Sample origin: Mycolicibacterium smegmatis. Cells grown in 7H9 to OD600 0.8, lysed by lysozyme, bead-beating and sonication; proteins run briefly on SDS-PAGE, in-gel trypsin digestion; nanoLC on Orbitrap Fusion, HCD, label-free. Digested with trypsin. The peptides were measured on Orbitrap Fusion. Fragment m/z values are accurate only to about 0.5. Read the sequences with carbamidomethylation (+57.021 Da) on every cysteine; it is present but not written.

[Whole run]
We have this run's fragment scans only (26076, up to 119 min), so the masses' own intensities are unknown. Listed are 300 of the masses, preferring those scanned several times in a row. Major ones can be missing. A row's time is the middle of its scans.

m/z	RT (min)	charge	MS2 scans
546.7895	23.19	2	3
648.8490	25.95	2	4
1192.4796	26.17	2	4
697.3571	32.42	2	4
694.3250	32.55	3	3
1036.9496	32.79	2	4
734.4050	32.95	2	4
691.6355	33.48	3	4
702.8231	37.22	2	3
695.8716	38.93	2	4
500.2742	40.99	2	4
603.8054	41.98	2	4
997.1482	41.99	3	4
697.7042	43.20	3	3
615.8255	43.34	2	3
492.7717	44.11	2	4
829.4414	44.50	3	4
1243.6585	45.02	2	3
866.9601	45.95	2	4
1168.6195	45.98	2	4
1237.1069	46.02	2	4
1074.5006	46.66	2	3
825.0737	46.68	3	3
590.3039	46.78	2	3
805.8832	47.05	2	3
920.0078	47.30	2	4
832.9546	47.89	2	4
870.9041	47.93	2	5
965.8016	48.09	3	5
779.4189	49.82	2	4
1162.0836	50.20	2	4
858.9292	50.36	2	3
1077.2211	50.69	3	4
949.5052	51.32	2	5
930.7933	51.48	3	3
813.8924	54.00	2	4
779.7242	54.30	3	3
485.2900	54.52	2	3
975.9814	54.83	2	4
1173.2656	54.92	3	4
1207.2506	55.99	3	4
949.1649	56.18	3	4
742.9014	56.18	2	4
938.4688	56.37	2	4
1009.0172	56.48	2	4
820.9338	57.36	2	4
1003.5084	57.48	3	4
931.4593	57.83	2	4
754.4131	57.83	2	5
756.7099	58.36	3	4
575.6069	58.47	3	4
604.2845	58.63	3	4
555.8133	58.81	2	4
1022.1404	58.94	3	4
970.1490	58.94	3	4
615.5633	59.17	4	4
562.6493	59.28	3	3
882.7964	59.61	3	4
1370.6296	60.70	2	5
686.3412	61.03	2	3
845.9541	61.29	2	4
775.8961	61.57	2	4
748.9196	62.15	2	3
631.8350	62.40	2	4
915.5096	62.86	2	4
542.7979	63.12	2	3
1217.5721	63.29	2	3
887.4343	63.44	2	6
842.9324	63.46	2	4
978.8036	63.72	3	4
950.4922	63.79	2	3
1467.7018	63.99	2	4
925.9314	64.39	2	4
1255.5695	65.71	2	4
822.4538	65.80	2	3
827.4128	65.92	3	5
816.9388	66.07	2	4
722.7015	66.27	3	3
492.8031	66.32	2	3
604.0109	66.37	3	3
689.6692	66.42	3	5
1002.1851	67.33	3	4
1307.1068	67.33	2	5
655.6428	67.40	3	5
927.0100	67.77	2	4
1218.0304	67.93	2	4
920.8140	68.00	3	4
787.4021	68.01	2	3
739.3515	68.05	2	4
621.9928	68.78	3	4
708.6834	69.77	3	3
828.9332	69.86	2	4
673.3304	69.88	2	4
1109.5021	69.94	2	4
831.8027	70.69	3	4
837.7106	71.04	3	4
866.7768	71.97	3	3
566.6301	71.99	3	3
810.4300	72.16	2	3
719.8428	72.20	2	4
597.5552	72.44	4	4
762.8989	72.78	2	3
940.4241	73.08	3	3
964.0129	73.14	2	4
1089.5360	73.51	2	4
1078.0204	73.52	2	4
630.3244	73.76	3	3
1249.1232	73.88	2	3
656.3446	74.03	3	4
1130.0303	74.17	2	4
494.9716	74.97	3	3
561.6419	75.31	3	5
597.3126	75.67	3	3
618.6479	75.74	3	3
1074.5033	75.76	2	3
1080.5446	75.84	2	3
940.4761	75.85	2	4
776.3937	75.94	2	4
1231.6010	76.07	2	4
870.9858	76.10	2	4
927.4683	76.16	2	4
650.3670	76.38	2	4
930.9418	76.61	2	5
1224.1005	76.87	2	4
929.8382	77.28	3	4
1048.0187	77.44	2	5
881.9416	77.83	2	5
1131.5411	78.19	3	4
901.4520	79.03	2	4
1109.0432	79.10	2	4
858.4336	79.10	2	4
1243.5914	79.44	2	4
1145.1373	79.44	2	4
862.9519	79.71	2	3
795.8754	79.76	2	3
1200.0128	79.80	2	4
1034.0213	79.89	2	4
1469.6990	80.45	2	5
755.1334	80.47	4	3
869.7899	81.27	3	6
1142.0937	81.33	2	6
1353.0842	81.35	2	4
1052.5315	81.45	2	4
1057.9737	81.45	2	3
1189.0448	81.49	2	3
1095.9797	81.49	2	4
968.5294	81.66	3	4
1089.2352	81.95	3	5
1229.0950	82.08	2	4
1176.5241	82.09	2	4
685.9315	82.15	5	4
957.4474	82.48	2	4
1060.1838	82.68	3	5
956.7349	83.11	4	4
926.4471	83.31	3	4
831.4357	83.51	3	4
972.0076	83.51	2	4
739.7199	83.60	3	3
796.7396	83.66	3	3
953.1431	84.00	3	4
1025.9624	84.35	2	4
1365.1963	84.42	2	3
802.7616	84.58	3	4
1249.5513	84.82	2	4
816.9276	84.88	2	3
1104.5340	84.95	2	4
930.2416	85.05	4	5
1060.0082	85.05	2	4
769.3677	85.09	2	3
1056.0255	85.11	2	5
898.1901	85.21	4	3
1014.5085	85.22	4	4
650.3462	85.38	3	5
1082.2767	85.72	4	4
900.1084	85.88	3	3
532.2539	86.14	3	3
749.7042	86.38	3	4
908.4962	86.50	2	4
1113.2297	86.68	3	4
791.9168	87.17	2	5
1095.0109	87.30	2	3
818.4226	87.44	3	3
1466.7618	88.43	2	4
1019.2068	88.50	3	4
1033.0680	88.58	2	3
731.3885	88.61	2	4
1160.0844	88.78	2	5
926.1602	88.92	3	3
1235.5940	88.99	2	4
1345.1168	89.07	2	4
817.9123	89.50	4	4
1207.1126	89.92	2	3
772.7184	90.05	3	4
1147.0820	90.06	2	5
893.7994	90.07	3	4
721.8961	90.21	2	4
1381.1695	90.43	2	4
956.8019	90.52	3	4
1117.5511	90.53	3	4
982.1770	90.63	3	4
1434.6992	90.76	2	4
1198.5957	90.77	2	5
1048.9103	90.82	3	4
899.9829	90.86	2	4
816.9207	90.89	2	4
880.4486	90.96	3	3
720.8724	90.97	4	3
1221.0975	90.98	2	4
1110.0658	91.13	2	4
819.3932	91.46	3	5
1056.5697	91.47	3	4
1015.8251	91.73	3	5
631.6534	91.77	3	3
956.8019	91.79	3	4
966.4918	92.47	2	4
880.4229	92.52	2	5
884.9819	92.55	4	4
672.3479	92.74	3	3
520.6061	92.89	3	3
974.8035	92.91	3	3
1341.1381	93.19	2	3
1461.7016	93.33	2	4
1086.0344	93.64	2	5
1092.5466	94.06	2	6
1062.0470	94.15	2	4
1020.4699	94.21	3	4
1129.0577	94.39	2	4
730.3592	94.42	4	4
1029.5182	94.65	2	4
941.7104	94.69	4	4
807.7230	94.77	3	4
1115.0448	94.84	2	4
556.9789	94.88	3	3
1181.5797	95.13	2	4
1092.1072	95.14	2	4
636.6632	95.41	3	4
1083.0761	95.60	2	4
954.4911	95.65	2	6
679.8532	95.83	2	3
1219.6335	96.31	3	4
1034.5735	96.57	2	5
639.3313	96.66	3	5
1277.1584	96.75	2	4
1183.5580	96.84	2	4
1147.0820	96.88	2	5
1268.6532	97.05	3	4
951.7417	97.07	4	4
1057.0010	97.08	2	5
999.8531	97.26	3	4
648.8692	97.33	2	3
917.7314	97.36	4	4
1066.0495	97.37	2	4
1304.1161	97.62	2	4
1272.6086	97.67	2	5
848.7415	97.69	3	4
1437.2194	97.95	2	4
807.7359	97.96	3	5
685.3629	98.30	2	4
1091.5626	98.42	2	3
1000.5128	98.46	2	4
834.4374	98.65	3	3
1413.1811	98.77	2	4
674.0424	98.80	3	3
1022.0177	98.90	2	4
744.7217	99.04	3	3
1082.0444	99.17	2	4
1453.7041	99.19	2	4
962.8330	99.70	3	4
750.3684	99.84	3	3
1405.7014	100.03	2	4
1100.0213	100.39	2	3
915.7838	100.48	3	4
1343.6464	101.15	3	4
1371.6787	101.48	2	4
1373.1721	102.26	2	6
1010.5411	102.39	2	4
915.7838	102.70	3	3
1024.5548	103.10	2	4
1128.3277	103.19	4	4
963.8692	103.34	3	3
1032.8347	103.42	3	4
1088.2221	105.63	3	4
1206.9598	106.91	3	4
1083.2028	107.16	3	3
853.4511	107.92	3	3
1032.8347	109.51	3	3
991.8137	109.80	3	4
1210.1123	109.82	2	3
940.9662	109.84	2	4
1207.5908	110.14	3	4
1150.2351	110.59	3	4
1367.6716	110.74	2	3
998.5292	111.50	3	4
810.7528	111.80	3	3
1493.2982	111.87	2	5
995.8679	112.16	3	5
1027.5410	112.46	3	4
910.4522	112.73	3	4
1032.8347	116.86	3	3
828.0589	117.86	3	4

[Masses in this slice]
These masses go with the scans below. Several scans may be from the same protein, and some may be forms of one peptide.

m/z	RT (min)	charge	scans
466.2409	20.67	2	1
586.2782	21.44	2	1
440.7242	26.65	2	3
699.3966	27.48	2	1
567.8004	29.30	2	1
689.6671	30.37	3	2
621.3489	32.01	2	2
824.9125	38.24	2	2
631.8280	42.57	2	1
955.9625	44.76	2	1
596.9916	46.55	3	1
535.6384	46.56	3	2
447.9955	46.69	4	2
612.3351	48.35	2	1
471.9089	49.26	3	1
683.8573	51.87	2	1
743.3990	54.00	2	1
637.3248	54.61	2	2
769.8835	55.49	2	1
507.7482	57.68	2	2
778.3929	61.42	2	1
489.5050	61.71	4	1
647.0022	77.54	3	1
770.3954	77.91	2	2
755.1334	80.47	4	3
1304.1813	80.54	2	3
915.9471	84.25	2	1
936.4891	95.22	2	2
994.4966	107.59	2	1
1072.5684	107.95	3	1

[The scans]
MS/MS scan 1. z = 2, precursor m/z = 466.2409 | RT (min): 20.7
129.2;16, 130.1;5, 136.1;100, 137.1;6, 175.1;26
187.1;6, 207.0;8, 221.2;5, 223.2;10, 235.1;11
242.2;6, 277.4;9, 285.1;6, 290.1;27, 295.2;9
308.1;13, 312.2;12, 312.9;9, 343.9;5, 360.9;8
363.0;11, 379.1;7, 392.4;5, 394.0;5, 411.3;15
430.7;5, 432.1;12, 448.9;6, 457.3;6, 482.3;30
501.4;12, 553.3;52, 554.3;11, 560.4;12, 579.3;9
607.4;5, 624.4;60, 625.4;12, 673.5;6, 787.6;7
Assigned peaks:
- immonium Y, 136.1
- y1+, 175.1
- y5++, 277.4
- b3-H2O+, 290.1
- y2-NH3+, 295.2
- b3+, 308.1
- y2+, 312.2
- y6++, 312.9
- y3+, 411.3
- prec-H2O++, 457.3
- y4+, 482.3
- y5+, 553.3
- y5+ isotope, 554.3
- y6-NH3+, 607.4
- y6+, 624.4
- y6+ isotope, 625.4
Best candidate: GSYAAAVHR
Probability: 99%
Could also be: none

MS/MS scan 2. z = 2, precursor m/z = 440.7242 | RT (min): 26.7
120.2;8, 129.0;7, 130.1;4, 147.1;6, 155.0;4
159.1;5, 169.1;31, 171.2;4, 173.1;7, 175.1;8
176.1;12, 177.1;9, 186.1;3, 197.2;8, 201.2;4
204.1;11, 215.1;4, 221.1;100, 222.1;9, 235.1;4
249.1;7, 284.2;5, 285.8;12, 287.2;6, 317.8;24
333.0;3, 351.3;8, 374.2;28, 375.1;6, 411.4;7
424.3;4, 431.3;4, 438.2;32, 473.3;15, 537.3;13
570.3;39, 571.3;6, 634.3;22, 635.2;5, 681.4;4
Assigned peaks:
- immonium F, 120.2
- y1-H2O+, 129.0
- y1+, 147.1
- b2-H2O+, 155.0
- b2+, 173.1
- y2-H2O+, 186.1
- y2+, 204.1
- y3+, 351.3
Best candidate: TAIDEFGK
Probability: 90%
Could also be: none

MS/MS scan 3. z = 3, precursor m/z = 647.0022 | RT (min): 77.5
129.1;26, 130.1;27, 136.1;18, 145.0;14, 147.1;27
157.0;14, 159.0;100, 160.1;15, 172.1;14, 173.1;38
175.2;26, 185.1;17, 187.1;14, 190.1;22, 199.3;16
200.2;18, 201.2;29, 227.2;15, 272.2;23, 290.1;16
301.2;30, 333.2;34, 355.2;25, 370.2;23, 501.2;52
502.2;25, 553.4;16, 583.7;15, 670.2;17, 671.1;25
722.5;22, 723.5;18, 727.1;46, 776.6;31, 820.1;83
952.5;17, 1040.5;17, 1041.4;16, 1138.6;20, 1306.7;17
Assigned peaks:
- y1-H2O+, 129.1
- y1-NH3+, 130.1
- a2+, 145.0
- y1+, 147.1
- immonium W, 159.0
- b2+, 173.1
- b3+, 301.2
- y2+, 333.2
- b4-H2O+, 370.2
- y4+, 501.2
- y11++, 670.2
- y12++, 727.1
- y13++, 776.6
- y14++, 820.1
Best candidate: DGQSVLLRPDDIEPAWK
Probability: 99%
Could also be: none

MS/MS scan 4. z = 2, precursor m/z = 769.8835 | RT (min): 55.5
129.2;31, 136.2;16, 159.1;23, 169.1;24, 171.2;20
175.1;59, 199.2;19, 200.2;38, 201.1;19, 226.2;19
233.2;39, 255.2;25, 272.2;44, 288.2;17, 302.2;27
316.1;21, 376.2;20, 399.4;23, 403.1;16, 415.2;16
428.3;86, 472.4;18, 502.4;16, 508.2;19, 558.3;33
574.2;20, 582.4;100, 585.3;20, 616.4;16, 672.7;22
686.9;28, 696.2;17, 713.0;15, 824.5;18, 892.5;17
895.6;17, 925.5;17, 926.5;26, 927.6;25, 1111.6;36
Assigned peaks:
- y1+, 175.1
- a2+, 233.2
- y2-NH3+, 255.2
- y2+, 272.2
- b3+, 376.2
- y7++, 415.2
- y4+, 428.3
- y10++, 582.4
- b9+, 1111.6
Best candidate: FLDFSTERDGVPR
Probability: 99%
Could also be: none

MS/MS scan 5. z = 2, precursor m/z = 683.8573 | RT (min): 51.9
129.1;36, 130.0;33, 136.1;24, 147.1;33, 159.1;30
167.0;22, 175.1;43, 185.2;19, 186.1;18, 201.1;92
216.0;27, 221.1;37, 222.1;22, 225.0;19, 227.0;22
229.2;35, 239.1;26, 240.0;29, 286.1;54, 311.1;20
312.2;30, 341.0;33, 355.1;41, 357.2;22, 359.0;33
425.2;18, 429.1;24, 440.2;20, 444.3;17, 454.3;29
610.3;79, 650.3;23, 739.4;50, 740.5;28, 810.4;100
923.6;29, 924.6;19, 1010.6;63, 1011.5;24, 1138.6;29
Assigned peaks:
- y1+, 175.1
- a2+, 201.1
- b2+, 229.2
- b3+, 286.1
- y2+, 312.2
- b4+, 357.2
- b5+, 444.3
- y4+, 454.3
- y6+, 610.3
- y7+, 739.4
- y7+ isotope, 740.5
- y8+, 810.4
- y9+, 923.6
- y9+ isotope, 924.6
- y10+, 1010.6
- y10+ isotope, 1011.5
- y12+, 1138.6
Best candidate: DLGASLAEGVAAHR
Probability: 99%
Could also be: none

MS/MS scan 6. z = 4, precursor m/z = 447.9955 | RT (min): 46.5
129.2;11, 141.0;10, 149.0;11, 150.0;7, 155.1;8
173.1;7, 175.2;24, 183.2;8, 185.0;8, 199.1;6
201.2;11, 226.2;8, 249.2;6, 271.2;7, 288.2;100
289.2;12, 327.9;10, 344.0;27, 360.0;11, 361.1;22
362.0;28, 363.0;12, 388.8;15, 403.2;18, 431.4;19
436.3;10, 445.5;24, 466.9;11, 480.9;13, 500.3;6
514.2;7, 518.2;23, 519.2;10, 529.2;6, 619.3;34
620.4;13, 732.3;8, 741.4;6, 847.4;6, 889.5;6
Assigned peaks:
- a2+, 141.0
- b4++, 149.0
- y1+, 175.2
- b3+, 226.2
- y2-NH3+, 271.2
- y2+, 288.2
- y3+, 403.2
- b10++, 480.9
- y4+, 518.2
- y4+ isotope, 519.2
- b11++, 529.2
- y5+, 619.3
- y5+ isotope, 620.4
- y6+, 732.3
Best candidate: APGAHKLDIGPITDDIR
Probability: 99%
Could also be: none

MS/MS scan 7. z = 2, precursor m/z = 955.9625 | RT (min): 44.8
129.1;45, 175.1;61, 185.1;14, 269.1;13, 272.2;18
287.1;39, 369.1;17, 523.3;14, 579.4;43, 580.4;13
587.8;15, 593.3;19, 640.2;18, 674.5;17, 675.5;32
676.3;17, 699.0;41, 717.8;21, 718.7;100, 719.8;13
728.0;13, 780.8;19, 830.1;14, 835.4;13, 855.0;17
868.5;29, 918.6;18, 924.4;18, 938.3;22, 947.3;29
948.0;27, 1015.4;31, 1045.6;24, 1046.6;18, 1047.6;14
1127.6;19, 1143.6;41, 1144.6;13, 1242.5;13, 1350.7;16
Assigned peaks:
- y1+ or a2+, 175.1
- b2-H2O+, 185.1
- y3+, 369.1
- y5+, 579.4
- y5+ isotope, 580.4
- y12++, 699.0
- y16++, 855.0
- y7+, 868.5
- prec-H2O++, 947.3
- y8+, 1015.4
- y9+, 1143.6
- y9+ isotope, 1144.6
- y10+, 1242.5
Best candidate: TTGPTGPGVQFCEPIGHR
Probability: 99%
Could also be: none

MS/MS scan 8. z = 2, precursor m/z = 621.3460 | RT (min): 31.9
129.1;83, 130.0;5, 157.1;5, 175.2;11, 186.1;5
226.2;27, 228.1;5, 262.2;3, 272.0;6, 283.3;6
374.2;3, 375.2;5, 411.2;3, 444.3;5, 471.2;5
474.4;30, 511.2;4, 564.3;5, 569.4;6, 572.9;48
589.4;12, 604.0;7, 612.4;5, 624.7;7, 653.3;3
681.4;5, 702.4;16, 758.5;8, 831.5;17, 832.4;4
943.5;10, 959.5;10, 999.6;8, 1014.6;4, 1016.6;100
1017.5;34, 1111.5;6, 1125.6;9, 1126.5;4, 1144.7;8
Assigned peaks:
- y1-H2O+, 157.1
- y1+, 175.2
- b2+, 226.2
- y2+, 262.2
- b3+, 283.3
- y3+, 375.2
- b4+, 411.2
- y4+, 474.4
- y10++, 572.9
- y5+, 589.4
- prec-H2O++, 612.4
- b6+, 653.3
- y6+, 702.4
- y7+, 831.5
- y7+ isotope, 832.4
- y8+, 959.5
- y9-NH3+, 999.6
- y9+, 1016.6
- y9+ isotope, 1017.5
- y10+, 1144.7
Best candidate: PKGQELDVLSR
Probability: 99%
Could also be: none

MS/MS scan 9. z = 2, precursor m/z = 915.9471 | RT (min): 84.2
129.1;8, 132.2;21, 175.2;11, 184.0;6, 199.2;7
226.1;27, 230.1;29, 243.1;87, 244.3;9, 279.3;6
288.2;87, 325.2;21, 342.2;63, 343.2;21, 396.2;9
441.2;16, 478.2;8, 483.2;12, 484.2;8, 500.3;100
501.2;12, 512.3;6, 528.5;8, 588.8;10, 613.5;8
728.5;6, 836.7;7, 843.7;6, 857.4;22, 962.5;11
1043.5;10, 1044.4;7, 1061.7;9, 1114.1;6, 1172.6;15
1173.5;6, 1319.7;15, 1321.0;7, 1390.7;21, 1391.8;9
Assigned peaks:
- y1+, 175.2
- b2-NH3+, 226.1
- b2+, 243.1
- y2+, 288.2
- b3-NH3+, 325.2
- b3+, 342.2
- b4+, 441.2
- y4-NH3+, 483.2
- y4+, 500.3
- y4+ isotope, 501.2
- b5+, 512.3
- y6+, 728.5
- y7+, 857.4
- y9+, 1043.5
- y9+ isotope, 1044.4
- y10+, 1172.6
- y10+ isotope, 1173.5
- y11+, 1319.7
- y12+, 1390.7
- y12+ isotope, 1391.8
Best candidate: NQVVAFEADELDPDLR
Probability: 99%
Could also be: none

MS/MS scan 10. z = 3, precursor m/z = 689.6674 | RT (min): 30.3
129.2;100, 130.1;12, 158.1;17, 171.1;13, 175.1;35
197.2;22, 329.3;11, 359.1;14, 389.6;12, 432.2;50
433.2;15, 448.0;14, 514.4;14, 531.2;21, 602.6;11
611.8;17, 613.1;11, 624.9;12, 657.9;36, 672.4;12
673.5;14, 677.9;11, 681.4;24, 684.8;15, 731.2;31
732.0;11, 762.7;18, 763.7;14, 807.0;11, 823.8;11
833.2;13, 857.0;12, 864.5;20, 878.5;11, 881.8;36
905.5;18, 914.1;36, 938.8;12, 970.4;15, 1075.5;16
Assigned peaks:
- y1-NH3+ or b2-NH3+, 158.1
- y1+ or b2+, 175.1
- y15++ or y7+, 833.2
Best candidate: SSLDDGGWDITSLTTETIR
Probability: 60%
Could also be: none

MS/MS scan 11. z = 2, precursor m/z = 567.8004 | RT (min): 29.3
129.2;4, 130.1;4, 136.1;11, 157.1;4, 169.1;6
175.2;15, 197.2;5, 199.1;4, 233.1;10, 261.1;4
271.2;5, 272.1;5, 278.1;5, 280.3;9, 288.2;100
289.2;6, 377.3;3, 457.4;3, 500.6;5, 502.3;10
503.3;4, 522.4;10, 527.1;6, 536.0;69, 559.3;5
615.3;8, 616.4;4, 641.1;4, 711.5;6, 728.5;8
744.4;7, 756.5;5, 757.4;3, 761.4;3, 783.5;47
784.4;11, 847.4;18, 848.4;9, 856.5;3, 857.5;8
Assigned peaks:
- y1-H2O+, 157.1
- y1+, 175.2
- a2+, 233.1
- b2+, 261.1
- y4++, 280.3
- y2+, 288.2
- y6-NH3+, 744.4
- y6+, 761.4
- b7+, 847.4
- b7+ isotope, 848.4
- y7-H2O+, 856.5
- y7-NH3+, 857.5
Best candidate: M(ox)LLSDRDIR
Probability: 99%
Could also be: none

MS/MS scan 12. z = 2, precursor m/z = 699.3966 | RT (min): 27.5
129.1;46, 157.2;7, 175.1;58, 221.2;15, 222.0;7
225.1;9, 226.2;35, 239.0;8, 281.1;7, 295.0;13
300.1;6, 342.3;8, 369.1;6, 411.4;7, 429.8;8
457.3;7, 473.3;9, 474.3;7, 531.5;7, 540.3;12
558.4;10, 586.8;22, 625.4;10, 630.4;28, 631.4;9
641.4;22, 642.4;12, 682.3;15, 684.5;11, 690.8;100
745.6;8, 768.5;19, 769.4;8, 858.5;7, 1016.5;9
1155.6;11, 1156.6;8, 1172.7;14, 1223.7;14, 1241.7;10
Against scan 8, this peptide measures about 156.10 Da heavier. Recurring here: that scan's b2+, b4+ and y1+. Moved by the same mass: scan 8's y3+ to 531.5 (y4+ here), y4+ to 630.4 (y5+ here), y5+ to 745.6 (y6+ here), y6+ to 858.5 (y7+ here), y9+ to 1172.7 (y10+ here).
Assigned peaks:
- y1-H2O+, 157.2
- y1+, 175.1
- b2+, 226.2
- b4+, 411.4
- y7++, 429.8
- y4+, 531.5
- b5+, 540.3
- y9++, 558.4
- y10++, 586.8
- a6+, 625.4
- y5+, 630.4
- y5+ isotope, 631.4
- prec-H2O++, 690.8
- y6+, 745.6
- b7+, 768.5
- b7+ isotope, 769.4
- y7+, 858.5
- y10-NH3+, 1155.6
- y10-NH3+ isotope, 1156.6
- y10+, 1172.7
- b11+, 1223.7
Best candidate: PKGQELDVLSRR
Probability: 99%
Could also be: none

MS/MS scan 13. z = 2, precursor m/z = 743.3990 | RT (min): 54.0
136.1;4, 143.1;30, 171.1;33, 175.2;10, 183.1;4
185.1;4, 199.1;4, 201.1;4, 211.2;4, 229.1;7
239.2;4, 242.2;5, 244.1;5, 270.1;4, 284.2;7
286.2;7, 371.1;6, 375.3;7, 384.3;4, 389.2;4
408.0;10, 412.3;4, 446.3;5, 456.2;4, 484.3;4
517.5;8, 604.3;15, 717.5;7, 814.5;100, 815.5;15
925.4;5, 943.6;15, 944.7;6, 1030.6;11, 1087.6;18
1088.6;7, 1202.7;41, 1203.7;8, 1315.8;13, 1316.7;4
Assigned peaks:
- a2+, 143.1
- b2+, 171.1
- y1+, 175.2
- b3+, 284.2
- y3+, 375.3
- y8++, 408.0
- y4+, 446.3
- b5+, 456.2
- y5+, 517.5
- y6+, 604.3
- y7+, 717.5
- y8+, 814.5
- y8+ isotope, 815.5
- y9+, 943.6
- y9+ isotope, 944.7
- y10+, 1030.6
- y11+, 1087.6
- y11+ isotope, 1088.6
- y12+, 1202.7
- y12+ isotope, 1203.7
- y13+, 1315.8
- y13+ isotope, 1316.7
Best candidate: AVLN(deam)GSEPISAATVR
Probability: 98%
Could also be: none

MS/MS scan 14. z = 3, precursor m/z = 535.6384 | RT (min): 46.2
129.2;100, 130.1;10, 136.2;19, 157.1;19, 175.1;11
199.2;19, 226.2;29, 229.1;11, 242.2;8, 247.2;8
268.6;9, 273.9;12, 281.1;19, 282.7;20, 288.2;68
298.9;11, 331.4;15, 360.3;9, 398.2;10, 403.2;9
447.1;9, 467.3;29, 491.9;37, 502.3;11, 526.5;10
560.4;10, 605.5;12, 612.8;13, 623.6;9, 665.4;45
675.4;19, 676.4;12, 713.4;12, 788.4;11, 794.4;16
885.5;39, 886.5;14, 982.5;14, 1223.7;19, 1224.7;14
Assigned peaks:
- a2+ or y1-H2O+, 129.2
- b2+, 157.1
- a3+, 226.2
- y2-NH3+, 229.1
- b6++, 268.6
- y3+, 360.3
- y4+, 447.1
- y9++, 491.9
- y5+, 560.4
- y12++, 612.8
- b13++, 623.6
- y6+, 675.4
- y7+, 788.4
- y8+, 885.5
- y8+ isotope, 886.5
- y9+, 982.5
- y12+, 1223.7
- y12+ isotope, 1224.7
Best candidate: GVPKPGSPPLDLSNVK
Probability: 99%
Could also be: none

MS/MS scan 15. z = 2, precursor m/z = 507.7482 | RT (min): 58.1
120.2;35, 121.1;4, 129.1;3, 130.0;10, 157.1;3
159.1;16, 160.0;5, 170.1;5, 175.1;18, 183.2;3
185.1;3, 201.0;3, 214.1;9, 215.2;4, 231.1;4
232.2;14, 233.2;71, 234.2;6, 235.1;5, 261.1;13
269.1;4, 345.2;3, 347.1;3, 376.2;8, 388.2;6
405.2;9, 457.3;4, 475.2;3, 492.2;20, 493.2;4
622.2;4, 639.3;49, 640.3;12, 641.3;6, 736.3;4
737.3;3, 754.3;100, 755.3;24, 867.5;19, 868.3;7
Assigned peaks:
- y1-H2O+, 157.1
- y1+, 175.1
- a2+, 233.2
- b2+, 261.1
- b3+, 376.2
- y3-NH3+, 388.2
- y3+, 405.2
- y4-NH3+, 475.2
- y4+, 492.2
- y4+ isotope, 493.2
- y5-NH3+, 622.2
- y5+, 639.3
- y5+ isotope, 640.3
- y6-H2O+, 736.3
- y6+, 754.3
- y6+ isotope, 755.3
- y7+, 867.5
- y7+ isotope, 868.3
Best candidate: FLDFSTER
Probability: 99%
Could also be: none

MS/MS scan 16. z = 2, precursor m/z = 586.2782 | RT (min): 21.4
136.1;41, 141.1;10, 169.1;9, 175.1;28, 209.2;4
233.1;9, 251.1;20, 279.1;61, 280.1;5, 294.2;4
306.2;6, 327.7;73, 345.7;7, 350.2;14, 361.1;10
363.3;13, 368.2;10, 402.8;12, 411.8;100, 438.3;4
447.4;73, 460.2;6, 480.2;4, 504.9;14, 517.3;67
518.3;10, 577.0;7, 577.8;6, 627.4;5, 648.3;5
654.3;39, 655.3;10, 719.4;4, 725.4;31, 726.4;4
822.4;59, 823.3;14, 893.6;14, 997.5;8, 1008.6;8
Assigned peaks:
- y1+, 175.1
- a2+, 251.1
- b2+, 279.1
- y6++, 327.7
- b3+, 350.2
- y3+, 361.1
- y7++, 363.3
- y8-H2O++, 402.8
- y8++, 411.8
- y9-H2O++, 438.3
- y9++ or b4+, 447.4
- y4+, 460.2
- y10++, 504.9
- y5+, 517.3
- b5+, 518.3
- a6+, 627.4
- y6+, 654.3
- b6+, 655.3
- y7+, 725.4
- y7+ isotope, 726.4
- y8+, 822.4
- y8+ isotope, 823.3
- y9+, 893.6
- b10+, 997.5
- y10+, 1008.6
Best candidate: YDAPAHGVADR
Probability: 99%
Could also be: none

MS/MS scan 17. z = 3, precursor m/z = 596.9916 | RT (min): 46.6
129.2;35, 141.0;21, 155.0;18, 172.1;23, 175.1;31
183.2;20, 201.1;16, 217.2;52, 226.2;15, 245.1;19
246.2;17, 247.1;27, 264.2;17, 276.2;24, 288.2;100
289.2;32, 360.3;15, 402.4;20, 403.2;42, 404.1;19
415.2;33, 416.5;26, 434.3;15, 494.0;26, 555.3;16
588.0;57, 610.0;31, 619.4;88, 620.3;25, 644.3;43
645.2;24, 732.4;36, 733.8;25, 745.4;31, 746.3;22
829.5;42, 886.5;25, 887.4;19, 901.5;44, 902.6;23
The same neutral mass as scan 6, at another charge and at about the same time. Shared peaks include scan 6's b3+, y1+, y2+, y3+, y5+ and y6+.
Assigned peaks:
- y1+, 175.1
- b3+, 226.2
- b8+++, 264.2
- y2+, 288.2
- y3+, 403.2
- y7++, 415.2
- b5+, 434.3
- y5+, 619.4
- y5+ isotope, 620.3
- y6+, 732.4
- y7+, 829.5
- y8+, 886.5
Best candidate: APGAHKLDIGPITDDIR
Probability: 99%
Could also be: none

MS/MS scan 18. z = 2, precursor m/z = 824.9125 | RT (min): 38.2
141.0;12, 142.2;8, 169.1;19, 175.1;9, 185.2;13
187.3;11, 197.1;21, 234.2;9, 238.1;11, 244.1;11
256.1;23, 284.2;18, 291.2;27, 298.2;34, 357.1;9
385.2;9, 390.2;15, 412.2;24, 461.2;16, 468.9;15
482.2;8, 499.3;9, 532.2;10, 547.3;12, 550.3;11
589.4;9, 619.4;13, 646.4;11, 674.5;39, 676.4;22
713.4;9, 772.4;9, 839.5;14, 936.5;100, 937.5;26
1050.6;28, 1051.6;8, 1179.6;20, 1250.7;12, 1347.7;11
Assigned peaks:
- a2+, 187.3
- b2-H2O+, 197.1
- y2+, 234.2
- b3-H2O+, 284.2
- y3+, 291.2
- y4+, 390.2
- y5+, 461.2
- y10++, 468.9
- y7+, 619.4
- y14++, 674.5
- y8+, 676.4
- b7+, 713.4
- y9+, 839.5
- y10+, 936.5
- y10+ isotope, 937.5
- y11+, 1050.6
- y11+ isotope, 1051.6
- y12+, 1179.6
- y13+, 1250.7
- y14+, 1347.7
Best candidate: LTSPAENPYGSAAVGSK
Probability: 99%
Could also be: none

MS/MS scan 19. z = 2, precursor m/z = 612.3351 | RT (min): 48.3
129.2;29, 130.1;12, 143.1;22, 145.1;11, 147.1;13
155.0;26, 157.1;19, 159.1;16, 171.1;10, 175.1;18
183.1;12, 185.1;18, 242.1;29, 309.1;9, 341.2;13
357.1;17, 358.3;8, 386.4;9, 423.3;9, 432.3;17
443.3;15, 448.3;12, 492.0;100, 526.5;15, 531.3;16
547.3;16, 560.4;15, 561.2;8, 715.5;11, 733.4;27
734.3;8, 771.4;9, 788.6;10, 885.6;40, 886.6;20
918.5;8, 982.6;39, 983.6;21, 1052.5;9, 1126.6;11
Against scan 14, the neutral mass is about 381.24 Da lighter. The peaks in common include that scan's y5+, y7+, y8+, y9+ and y9++.
Assigned peaks:
- y1-H2O+, 129.2
- y1+, 147.1
- b2+, 155.0
- b3+, 242.1
- y8++, 443.3
- y9++, 492.0
- y10-H2O++, 526.5
- b6-H2O+, 531.3
- y5+, 560.4
- y7-NH3+, 771.4
- y7+, 788.6
- y8+, 885.6
- y8+ isotope, 886.6
- y9+, 982.6
- y9+ isotope, 983.6
- y11+, 1126.6
Best candidate: PGSPPLDLSNVK
Probability: 99%
Could also be: none

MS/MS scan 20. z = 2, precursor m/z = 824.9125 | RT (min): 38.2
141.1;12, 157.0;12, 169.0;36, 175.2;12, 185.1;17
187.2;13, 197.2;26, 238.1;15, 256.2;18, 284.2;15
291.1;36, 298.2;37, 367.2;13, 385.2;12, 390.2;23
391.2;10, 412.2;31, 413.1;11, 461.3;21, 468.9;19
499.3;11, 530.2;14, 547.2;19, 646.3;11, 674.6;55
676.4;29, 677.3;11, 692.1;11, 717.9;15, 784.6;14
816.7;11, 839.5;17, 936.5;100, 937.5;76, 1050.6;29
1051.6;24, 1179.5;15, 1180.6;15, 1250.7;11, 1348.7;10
The same precursor as scan 18 and at about the same time. Shared peaks include that scan's y8+, y9+, y10+, y10++, y11+, y12+, y13+ and y14++.
Assigned peaks:
- a2+, 187.2
- b2-H2O+, 197.2
- b3-H2O+, 284.2
- y3+, 291.1
- y4+, 390.2
- y5+, 461.3
- y10++, 468.9
- y14++, 674.6
- y8+, 676.4
- y8+ isotope, 677.3
- y15++, 717.9
- y9+, 839.5
- y10+, 936.5
- y10+ isotope, 937.5
- y11+, 1050.6
- y11+ isotope, 1051.6
- y12+, 1179.5
- y13+, 1250.7
Best candidate: LTSPAENPYGSAAVGSK
Probability: 99%
Could also be: none

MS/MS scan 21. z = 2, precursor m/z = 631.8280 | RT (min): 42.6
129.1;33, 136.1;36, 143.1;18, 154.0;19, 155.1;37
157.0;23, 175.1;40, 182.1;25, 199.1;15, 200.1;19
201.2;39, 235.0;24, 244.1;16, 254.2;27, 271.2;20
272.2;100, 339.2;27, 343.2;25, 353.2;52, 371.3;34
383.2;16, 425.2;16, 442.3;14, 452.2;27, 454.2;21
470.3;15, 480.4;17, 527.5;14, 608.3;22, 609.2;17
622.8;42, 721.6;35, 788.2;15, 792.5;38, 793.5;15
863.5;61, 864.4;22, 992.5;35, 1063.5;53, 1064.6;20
Assigned peaks:
- immonium Y, 136.1
- y1-H2O+, 157.0
- y1+, 175.1
- b2-H2O+, 182.1
- b2+, 200.1
- b3-NH3+, 254.2
- b3+, 271.2
- b4-NH3+, 383.2
- b5-NH3+, 454.2
- y4+, 480.4
- y5+, 608.3
- prec-H2O++, 622.8
- y6+, 721.6
- y7+, 792.5
- y7+ isotope, 793.5
- y8+, 863.5
- y8+ isotope, 864.4
- y9+, 992.5
- y10+, 1063.5
- y10+ isotope, 1064.6
Best candidate: QAAEAALQAYAR
Probability: 99%
Could also be: none

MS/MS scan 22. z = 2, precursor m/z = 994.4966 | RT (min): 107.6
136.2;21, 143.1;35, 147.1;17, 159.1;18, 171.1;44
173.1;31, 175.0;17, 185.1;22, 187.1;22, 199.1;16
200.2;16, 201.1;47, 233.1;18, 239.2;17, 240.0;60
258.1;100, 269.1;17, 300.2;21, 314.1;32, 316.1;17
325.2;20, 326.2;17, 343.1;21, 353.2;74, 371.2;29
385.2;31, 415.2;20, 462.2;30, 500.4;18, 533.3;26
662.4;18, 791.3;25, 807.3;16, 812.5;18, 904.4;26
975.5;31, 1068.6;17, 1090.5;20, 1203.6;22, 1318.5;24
Assigned peaks:
- a2+, 143.1
- y1+, 147.1
- immonium W, 159.1
- b2+, 171.1
- b3-H2O+, 240.0
- b3+, 258.1
- a4+, 343.1
- b4-H2O+, 353.2
- b4+, 371.2
- y3+, 462.2
- y4+, 533.3
- y5+, 662.4
- y6+, 791.3
- y7+, 904.4
- y8+, 975.5
- y9+, 1090.5
- y10+, 1203.6
- y11+, 1318.5
Best candidate: AVSLLGEDLDALEEAWEK
Probability: 99%
Could also be: none

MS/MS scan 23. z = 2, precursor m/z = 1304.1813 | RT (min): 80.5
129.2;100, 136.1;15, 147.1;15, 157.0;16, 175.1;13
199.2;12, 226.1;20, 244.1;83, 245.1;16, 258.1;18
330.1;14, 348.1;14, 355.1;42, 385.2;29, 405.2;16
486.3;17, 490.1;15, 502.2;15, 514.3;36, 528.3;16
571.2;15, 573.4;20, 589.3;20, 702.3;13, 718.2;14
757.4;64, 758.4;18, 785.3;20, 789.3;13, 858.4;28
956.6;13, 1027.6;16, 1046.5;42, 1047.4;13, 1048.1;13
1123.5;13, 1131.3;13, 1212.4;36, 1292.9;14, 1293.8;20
Assigned peaks:
- y1-H2O+, 129.2
- immonium Y, 136.1
- y1+, 147.1
- a2+, 157.0
- y2-H2O+, 226.1
- y2+, 244.1
- y3-H2O+, 355.1
- y4+, 502.2
- y5+, 573.4
- y7+, 757.4
- y7+ isotope, 758.4
- y15++, 789.3
- y8+, 858.4
- y10+, 1046.5
- y10+ isotope, 1047.4
- y23++, 1212.4
Best candidate: AIKPSYGLAEATLFVSTTPSAEEPK
Probability: 90%
Could also be: none

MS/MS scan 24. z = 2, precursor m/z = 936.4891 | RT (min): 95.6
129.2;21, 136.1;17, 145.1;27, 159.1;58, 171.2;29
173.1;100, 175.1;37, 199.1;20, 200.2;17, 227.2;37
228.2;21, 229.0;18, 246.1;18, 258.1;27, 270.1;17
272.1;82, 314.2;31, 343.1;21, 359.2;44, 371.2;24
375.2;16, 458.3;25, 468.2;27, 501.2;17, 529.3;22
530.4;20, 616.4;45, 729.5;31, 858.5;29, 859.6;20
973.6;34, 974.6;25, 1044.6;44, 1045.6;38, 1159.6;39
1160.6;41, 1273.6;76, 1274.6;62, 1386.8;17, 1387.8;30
Assigned peaks:
- a2+, 145.1
- b2+, 173.1
- y1+, 175.1
- y2+, 246.1
- b3+, 272.1
- a4+, 343.1
- y3+, 359.2
- b4+, 371.2
- y4+, 458.3
- b5-H2O+, 468.2
- y5+, 529.3
- y6+, 616.4
- y7+, 729.5
- y8+, 858.5
- y8+ isotope, 859.6
- y9+, 973.6
- y9+ isotope, 974.6
- y10+, 1044.6
- y11+, 1159.6
- y12+, 1273.6
- y12+ isotope, 1274.6
- y13+, 1386.8
Best candidate: TAVVDLNDADELSAVIAR
Probability: 99%
Could also be: none

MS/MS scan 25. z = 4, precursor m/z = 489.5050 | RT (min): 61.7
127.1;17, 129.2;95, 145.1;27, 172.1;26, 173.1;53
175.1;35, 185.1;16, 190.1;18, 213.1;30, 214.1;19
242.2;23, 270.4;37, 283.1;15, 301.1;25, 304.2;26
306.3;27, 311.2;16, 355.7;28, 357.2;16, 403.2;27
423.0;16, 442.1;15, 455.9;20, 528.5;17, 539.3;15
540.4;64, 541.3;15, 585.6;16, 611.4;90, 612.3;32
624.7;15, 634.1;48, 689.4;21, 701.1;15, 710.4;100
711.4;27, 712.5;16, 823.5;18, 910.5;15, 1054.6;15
Assigned peaks:
- a2+, 145.1
- b2+, 173.1
- y1+, 175.1
- b3-H2O+, 283.1
- b3+, 301.1
- y2+, 304.2
- y5++, 306.3
- y6++, 355.7
- y3+, 403.2
- y12+++, 423.0
- y8++, 455.9
- y4+, 540.4
- y4+ isotope, 541.3
- y11++, 585.6
- y5+, 611.4
- y5+ isotope, 612.3
- y12++, 634.1
- b6+, 689.4
- y6+, 710.4
- y6+ isotope, 711.4
- y7+, 823.5
- y8+, 910.5
- y10+, 1054.6
Best candidate: DGQIKFPDGSSIVAHVER
Probability: 99%
Could also be: none

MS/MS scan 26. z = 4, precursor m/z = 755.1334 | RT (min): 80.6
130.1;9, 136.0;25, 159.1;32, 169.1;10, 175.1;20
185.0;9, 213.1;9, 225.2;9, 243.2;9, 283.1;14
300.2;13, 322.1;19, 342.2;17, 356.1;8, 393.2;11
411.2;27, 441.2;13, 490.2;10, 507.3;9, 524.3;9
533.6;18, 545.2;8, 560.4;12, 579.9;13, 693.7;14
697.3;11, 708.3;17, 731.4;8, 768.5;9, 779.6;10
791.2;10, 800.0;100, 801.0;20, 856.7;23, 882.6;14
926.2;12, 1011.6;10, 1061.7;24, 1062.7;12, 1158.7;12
Assigned peaks:
- immonium Y, 136.0
- b2+, 159.1
- y1+, 175.1
- b3+, 322.1
- y14+++, 533.6
- b6-H2O+, 545.2
- y5+, 560.4
- y10++, 579.9
- y6+, 697.3
- y19+++, 708.3
- y7+, 768.5
- y14++, 800.0
- y15++, 856.7
- y8+, 882.6
- y9+, 1011.6
- y19++, 1061.7
- y10+, 1158.7
Best candidate: TGYVAAFSVPANQLPDEVFENAHSGIKR
Probability: 90%
Could also be: none

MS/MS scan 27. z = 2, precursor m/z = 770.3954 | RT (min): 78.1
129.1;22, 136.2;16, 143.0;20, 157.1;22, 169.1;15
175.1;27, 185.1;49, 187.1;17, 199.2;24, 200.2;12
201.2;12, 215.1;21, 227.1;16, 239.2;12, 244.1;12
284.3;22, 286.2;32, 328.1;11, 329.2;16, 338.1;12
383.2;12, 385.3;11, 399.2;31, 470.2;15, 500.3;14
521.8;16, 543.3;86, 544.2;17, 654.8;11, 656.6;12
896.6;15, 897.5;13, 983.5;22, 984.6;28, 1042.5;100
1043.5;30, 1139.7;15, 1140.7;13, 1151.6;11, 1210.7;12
Assigned peaks:
- y1-H2O+ or a2+, 157.1
- y1+, 175.1
- b2+, 185.1
- b3+, 284.3
- b4+, 399.2
- a5+, 470.2
- y10++, 521.8
- y5+, 543.3
- y5+ isotope, 544.2
- y10+, 1042.5
- y10+ isotope, 1043.5
Best candidate: ALVDVPGMVDPEAAR
Probability: 90%
Could also be: none

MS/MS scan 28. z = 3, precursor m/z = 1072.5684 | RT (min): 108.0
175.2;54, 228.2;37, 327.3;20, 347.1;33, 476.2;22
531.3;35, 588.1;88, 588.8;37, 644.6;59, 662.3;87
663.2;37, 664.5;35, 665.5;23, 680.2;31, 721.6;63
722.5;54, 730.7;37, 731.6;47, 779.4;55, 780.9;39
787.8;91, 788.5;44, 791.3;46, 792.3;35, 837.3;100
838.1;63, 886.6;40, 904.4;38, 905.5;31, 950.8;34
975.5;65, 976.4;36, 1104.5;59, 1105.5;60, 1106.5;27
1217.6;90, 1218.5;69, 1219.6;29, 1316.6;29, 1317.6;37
Assigned peaks:
- y1+, 175.2
- y3+, 347.1
- y4+, 476.2
- b11++, 588.1
- b12++, 644.6
- y6+, 662.3
- y6+ isotope, 663.2
- b13++, 680.2
- b14++, 730.7
- b15++, 787.8
- y7+, 791.3
- b16++, 837.3
- b17++, 886.6
- y8+, 904.4
- b18++, 950.8
- y9+, 975.5
- y9+ isotope, 976.4
- y10+, 1104.5
- y11+, 1217.6
- y11+ isotope, 1218.5
- y12+, 1316.6
Best candidate: IPTGVQITHLNLATNVVQVIEALEGEEGDR
Probability: 99%
Could also be: none

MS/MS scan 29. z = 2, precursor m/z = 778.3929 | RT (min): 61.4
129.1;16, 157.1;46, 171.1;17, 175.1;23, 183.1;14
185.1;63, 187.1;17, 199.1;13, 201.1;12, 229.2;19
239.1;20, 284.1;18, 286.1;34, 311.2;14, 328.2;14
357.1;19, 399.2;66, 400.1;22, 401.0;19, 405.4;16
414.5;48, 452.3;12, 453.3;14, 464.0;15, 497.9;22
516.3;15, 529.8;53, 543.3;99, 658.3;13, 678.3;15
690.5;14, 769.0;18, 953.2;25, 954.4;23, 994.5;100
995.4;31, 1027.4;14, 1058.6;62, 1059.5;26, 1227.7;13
Compared with scan 27, the neutral mass is about 16.00 Da heavier. Recurring here: scan 27's b2+, b3+, b4+, y1+ and y5+. Shifted by that mass, divided by the ion's charge: that scan's y10+ to 1058.6, y10++ to 529.8.
Assigned peaks:
- a2+, 157.1
- y1+, 175.1
- b2+, 185.1
- y2-NH3+, 229.2
- b3+, 284.1
- b4+, 399.2
- b4+ isotope, 400.1
- y10++, 529.8
- y5+, 543.3
- y6+, 658.3
- y10+, 1058.6
- y10+ isotope, 1059.5
Best candidate: ALVDVPGM(ox)VDPEAAR
Probability: 99%
Could also be: none

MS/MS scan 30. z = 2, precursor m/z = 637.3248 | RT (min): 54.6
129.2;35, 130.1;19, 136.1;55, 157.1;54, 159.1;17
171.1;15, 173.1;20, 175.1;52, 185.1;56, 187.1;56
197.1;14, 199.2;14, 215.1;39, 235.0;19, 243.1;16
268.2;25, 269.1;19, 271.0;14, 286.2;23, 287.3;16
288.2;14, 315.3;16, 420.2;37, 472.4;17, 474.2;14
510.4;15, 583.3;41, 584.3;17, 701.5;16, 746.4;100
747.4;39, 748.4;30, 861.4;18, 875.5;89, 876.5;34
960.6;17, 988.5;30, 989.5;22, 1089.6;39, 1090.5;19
Assigned peaks:
- immonium Y, 136.1
- a2+ or y1-H2O+, 157.1
- y1+, 175.1
- b2+, 185.1
- b3-H2O+, 268.2
- b3+, 286.2
- y4+, 420.2
- y5+, 583.3
- y5+ isotope, 584.3
- y6+, 746.4
- y6+ isotope, 747.4
- y7+, 875.5
- y7+ isotope, 876.5
- y8+, 988.5
- y8+ isotope, 989.5
- y9+, 1089.6
- y9+ isotope, 1090.5
Best candidate: ALTLEYYSASR
Probability: 99%
Could also be: none

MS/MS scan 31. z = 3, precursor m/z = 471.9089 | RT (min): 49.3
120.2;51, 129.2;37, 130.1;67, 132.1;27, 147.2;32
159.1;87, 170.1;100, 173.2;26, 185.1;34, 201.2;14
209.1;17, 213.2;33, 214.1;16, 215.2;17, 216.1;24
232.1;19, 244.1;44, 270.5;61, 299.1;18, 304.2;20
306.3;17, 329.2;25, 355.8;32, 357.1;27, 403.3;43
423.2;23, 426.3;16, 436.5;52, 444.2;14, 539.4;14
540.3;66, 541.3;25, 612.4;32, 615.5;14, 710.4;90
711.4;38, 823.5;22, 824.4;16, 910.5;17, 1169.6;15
Relative to scan 25, the neutral mass is about 541.29 Da lighter. The peaks in common include that scan's y3+, y4+, y5++, y6+, y6++, y7+, y8+ and y12+++.
Assigned peaks:
- immonium F, 120.2
- b4++, 209.1
- y2+, 304.2
- y5++, 306.3
- y6++, 355.8
- y3+, 403.3
- y12+++, 423.2
- y4+, 540.3
- y4+ isotope, 541.3
- y6+, 710.4
- y6+ isotope, 711.4
- y7+, 823.5
- y8+, 910.5
- y11+, 1169.6
Best candidate: FPDGSSIVAHVER
Probability: 99%
Could also be: none

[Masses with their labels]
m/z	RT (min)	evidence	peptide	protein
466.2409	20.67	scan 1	GSYAAAVHR	Transferase (I7G8A2)
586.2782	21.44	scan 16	YDAPAHGVADR	purT
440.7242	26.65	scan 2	TAIDEFGK	Short-chain dehydrogenase/reductase SDR (I7F4L2)
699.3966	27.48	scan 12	PKGQELDVLSRR	Helix-turn-helix motif (A0R2J4)
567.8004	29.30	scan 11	M(ox)LLSDRDIR	dcd
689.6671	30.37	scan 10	SSLDDGGWDITSLTTETIR (uncertain)	Transferase (I7G8A2), if the peptide is right
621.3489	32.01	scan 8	PKGQELDVLSR	Helix-turn-helix motif (A0R2J4)
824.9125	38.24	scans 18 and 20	LTSPAENPYGSAAVGSK	dcd
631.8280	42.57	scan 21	QAAEAALQAYAR	Transcriptional regulator-like protein (I7GAS5)
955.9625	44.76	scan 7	TTGPTGPGVQFCEPIGHR	purT
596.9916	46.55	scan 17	APGAHKLDIGPITDDIR	fadD32
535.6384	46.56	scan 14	GVPKPGSPPLDLSNVK	fadD32
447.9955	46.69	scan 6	APGAHKLDIGPITDDIR	fadD32
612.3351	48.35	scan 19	PGSPPLDLSNVK	fadD32
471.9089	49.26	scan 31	FPDGSSIVAHVER	fadD32
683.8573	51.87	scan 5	DLGASLAEGVAAHR	Methionine synthase, vitamin-B12 independent (A0QUW4)
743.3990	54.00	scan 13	AVLN(deam)GSEPISAATVR	fadD32
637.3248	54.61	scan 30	ALTLEYYSASR	Transcriptional regulator-like protein (I7GAS5)
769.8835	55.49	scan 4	FLDFSTERDGVPR	fadD32
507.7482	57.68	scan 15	FLDFSTER	fadD32
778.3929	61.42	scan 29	ALVDVPGM(ox)VDPEAAR	Transcriptional regulator-like protein (I7GAS5)
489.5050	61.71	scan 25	DGQIKFPDGSSIVAHVER	fadD32
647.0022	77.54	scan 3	DGQSVLLRPDDIEPAWK	purT
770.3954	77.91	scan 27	ALVDVPGMVDPEAAR	Transcriptional regulator-like protein (I7GAS5)
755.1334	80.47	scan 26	TGYVAAFSVPANQLPDEVFENAHSGIKR	fadD32
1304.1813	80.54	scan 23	AIKPSYGLAEATLFVSTTPSAEEPK	fadD32
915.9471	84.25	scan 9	NQVVAFEADELDPDLR	Helix-turn-helix motif (A0R2J4)
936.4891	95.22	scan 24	TAVVDLNDADELSAVIAR	purT
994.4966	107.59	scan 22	AVSLLGEDLDALEEAWEK	Methionine synthase, vitamin-B12 independent (A0QUW4)
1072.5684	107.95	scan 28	IPTGVQITHLNLATNVVQVIEALEGEEGDR	fadD32

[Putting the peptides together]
- Scans 3, 7, 16 and 24: 4 peptides of Phosphoribosylglycinamide formyltransferase 2 Purt (purT, I7F6L3). These scans cover residues 128-156, 248-264 and 296-313 of its 484 residues.
- Scans 4, 6, 13, 14, 15, 17, 19, 23, 25, 26, 28 and 31: 11 peptides of Long-chain-fatty-acid--AMP ligase FadD32 (fadD32, A0R618). These scans cover residues 10-27, 40-52, 193-222, 293-323, 338-362, 513-540 and 556-572 of its 630 residues.
- Scans 5 and 22: 2 peptides of Methionine synthase, vitamin-B12 independent (MSMEG_2359, A0QUW4). These scans cover residues 80-97 and 138-151 of its 336 residues.
- Scans 8, 9 and 12: 3 peptides of Helix-turn-helix motif (MSMEG_5136, A0R2J4). These scans cover residues 2-13 and 65-80 of its 150 residues.
- Scans 11, 18 and 20: 2 peptides of dCTP deaminase, dUMP-forming (dcd, A0QQ98). These scans cover residues 1-9 and 154-170 of its 189 residues.
- Scans 21, 27, 29 and 30: 3 peptides of Transcriptional regulator-like protein (MSMEI_3798, I7GAS5). These scans cover residues 98-112, 155-165 and 305-316 of its 318 residues.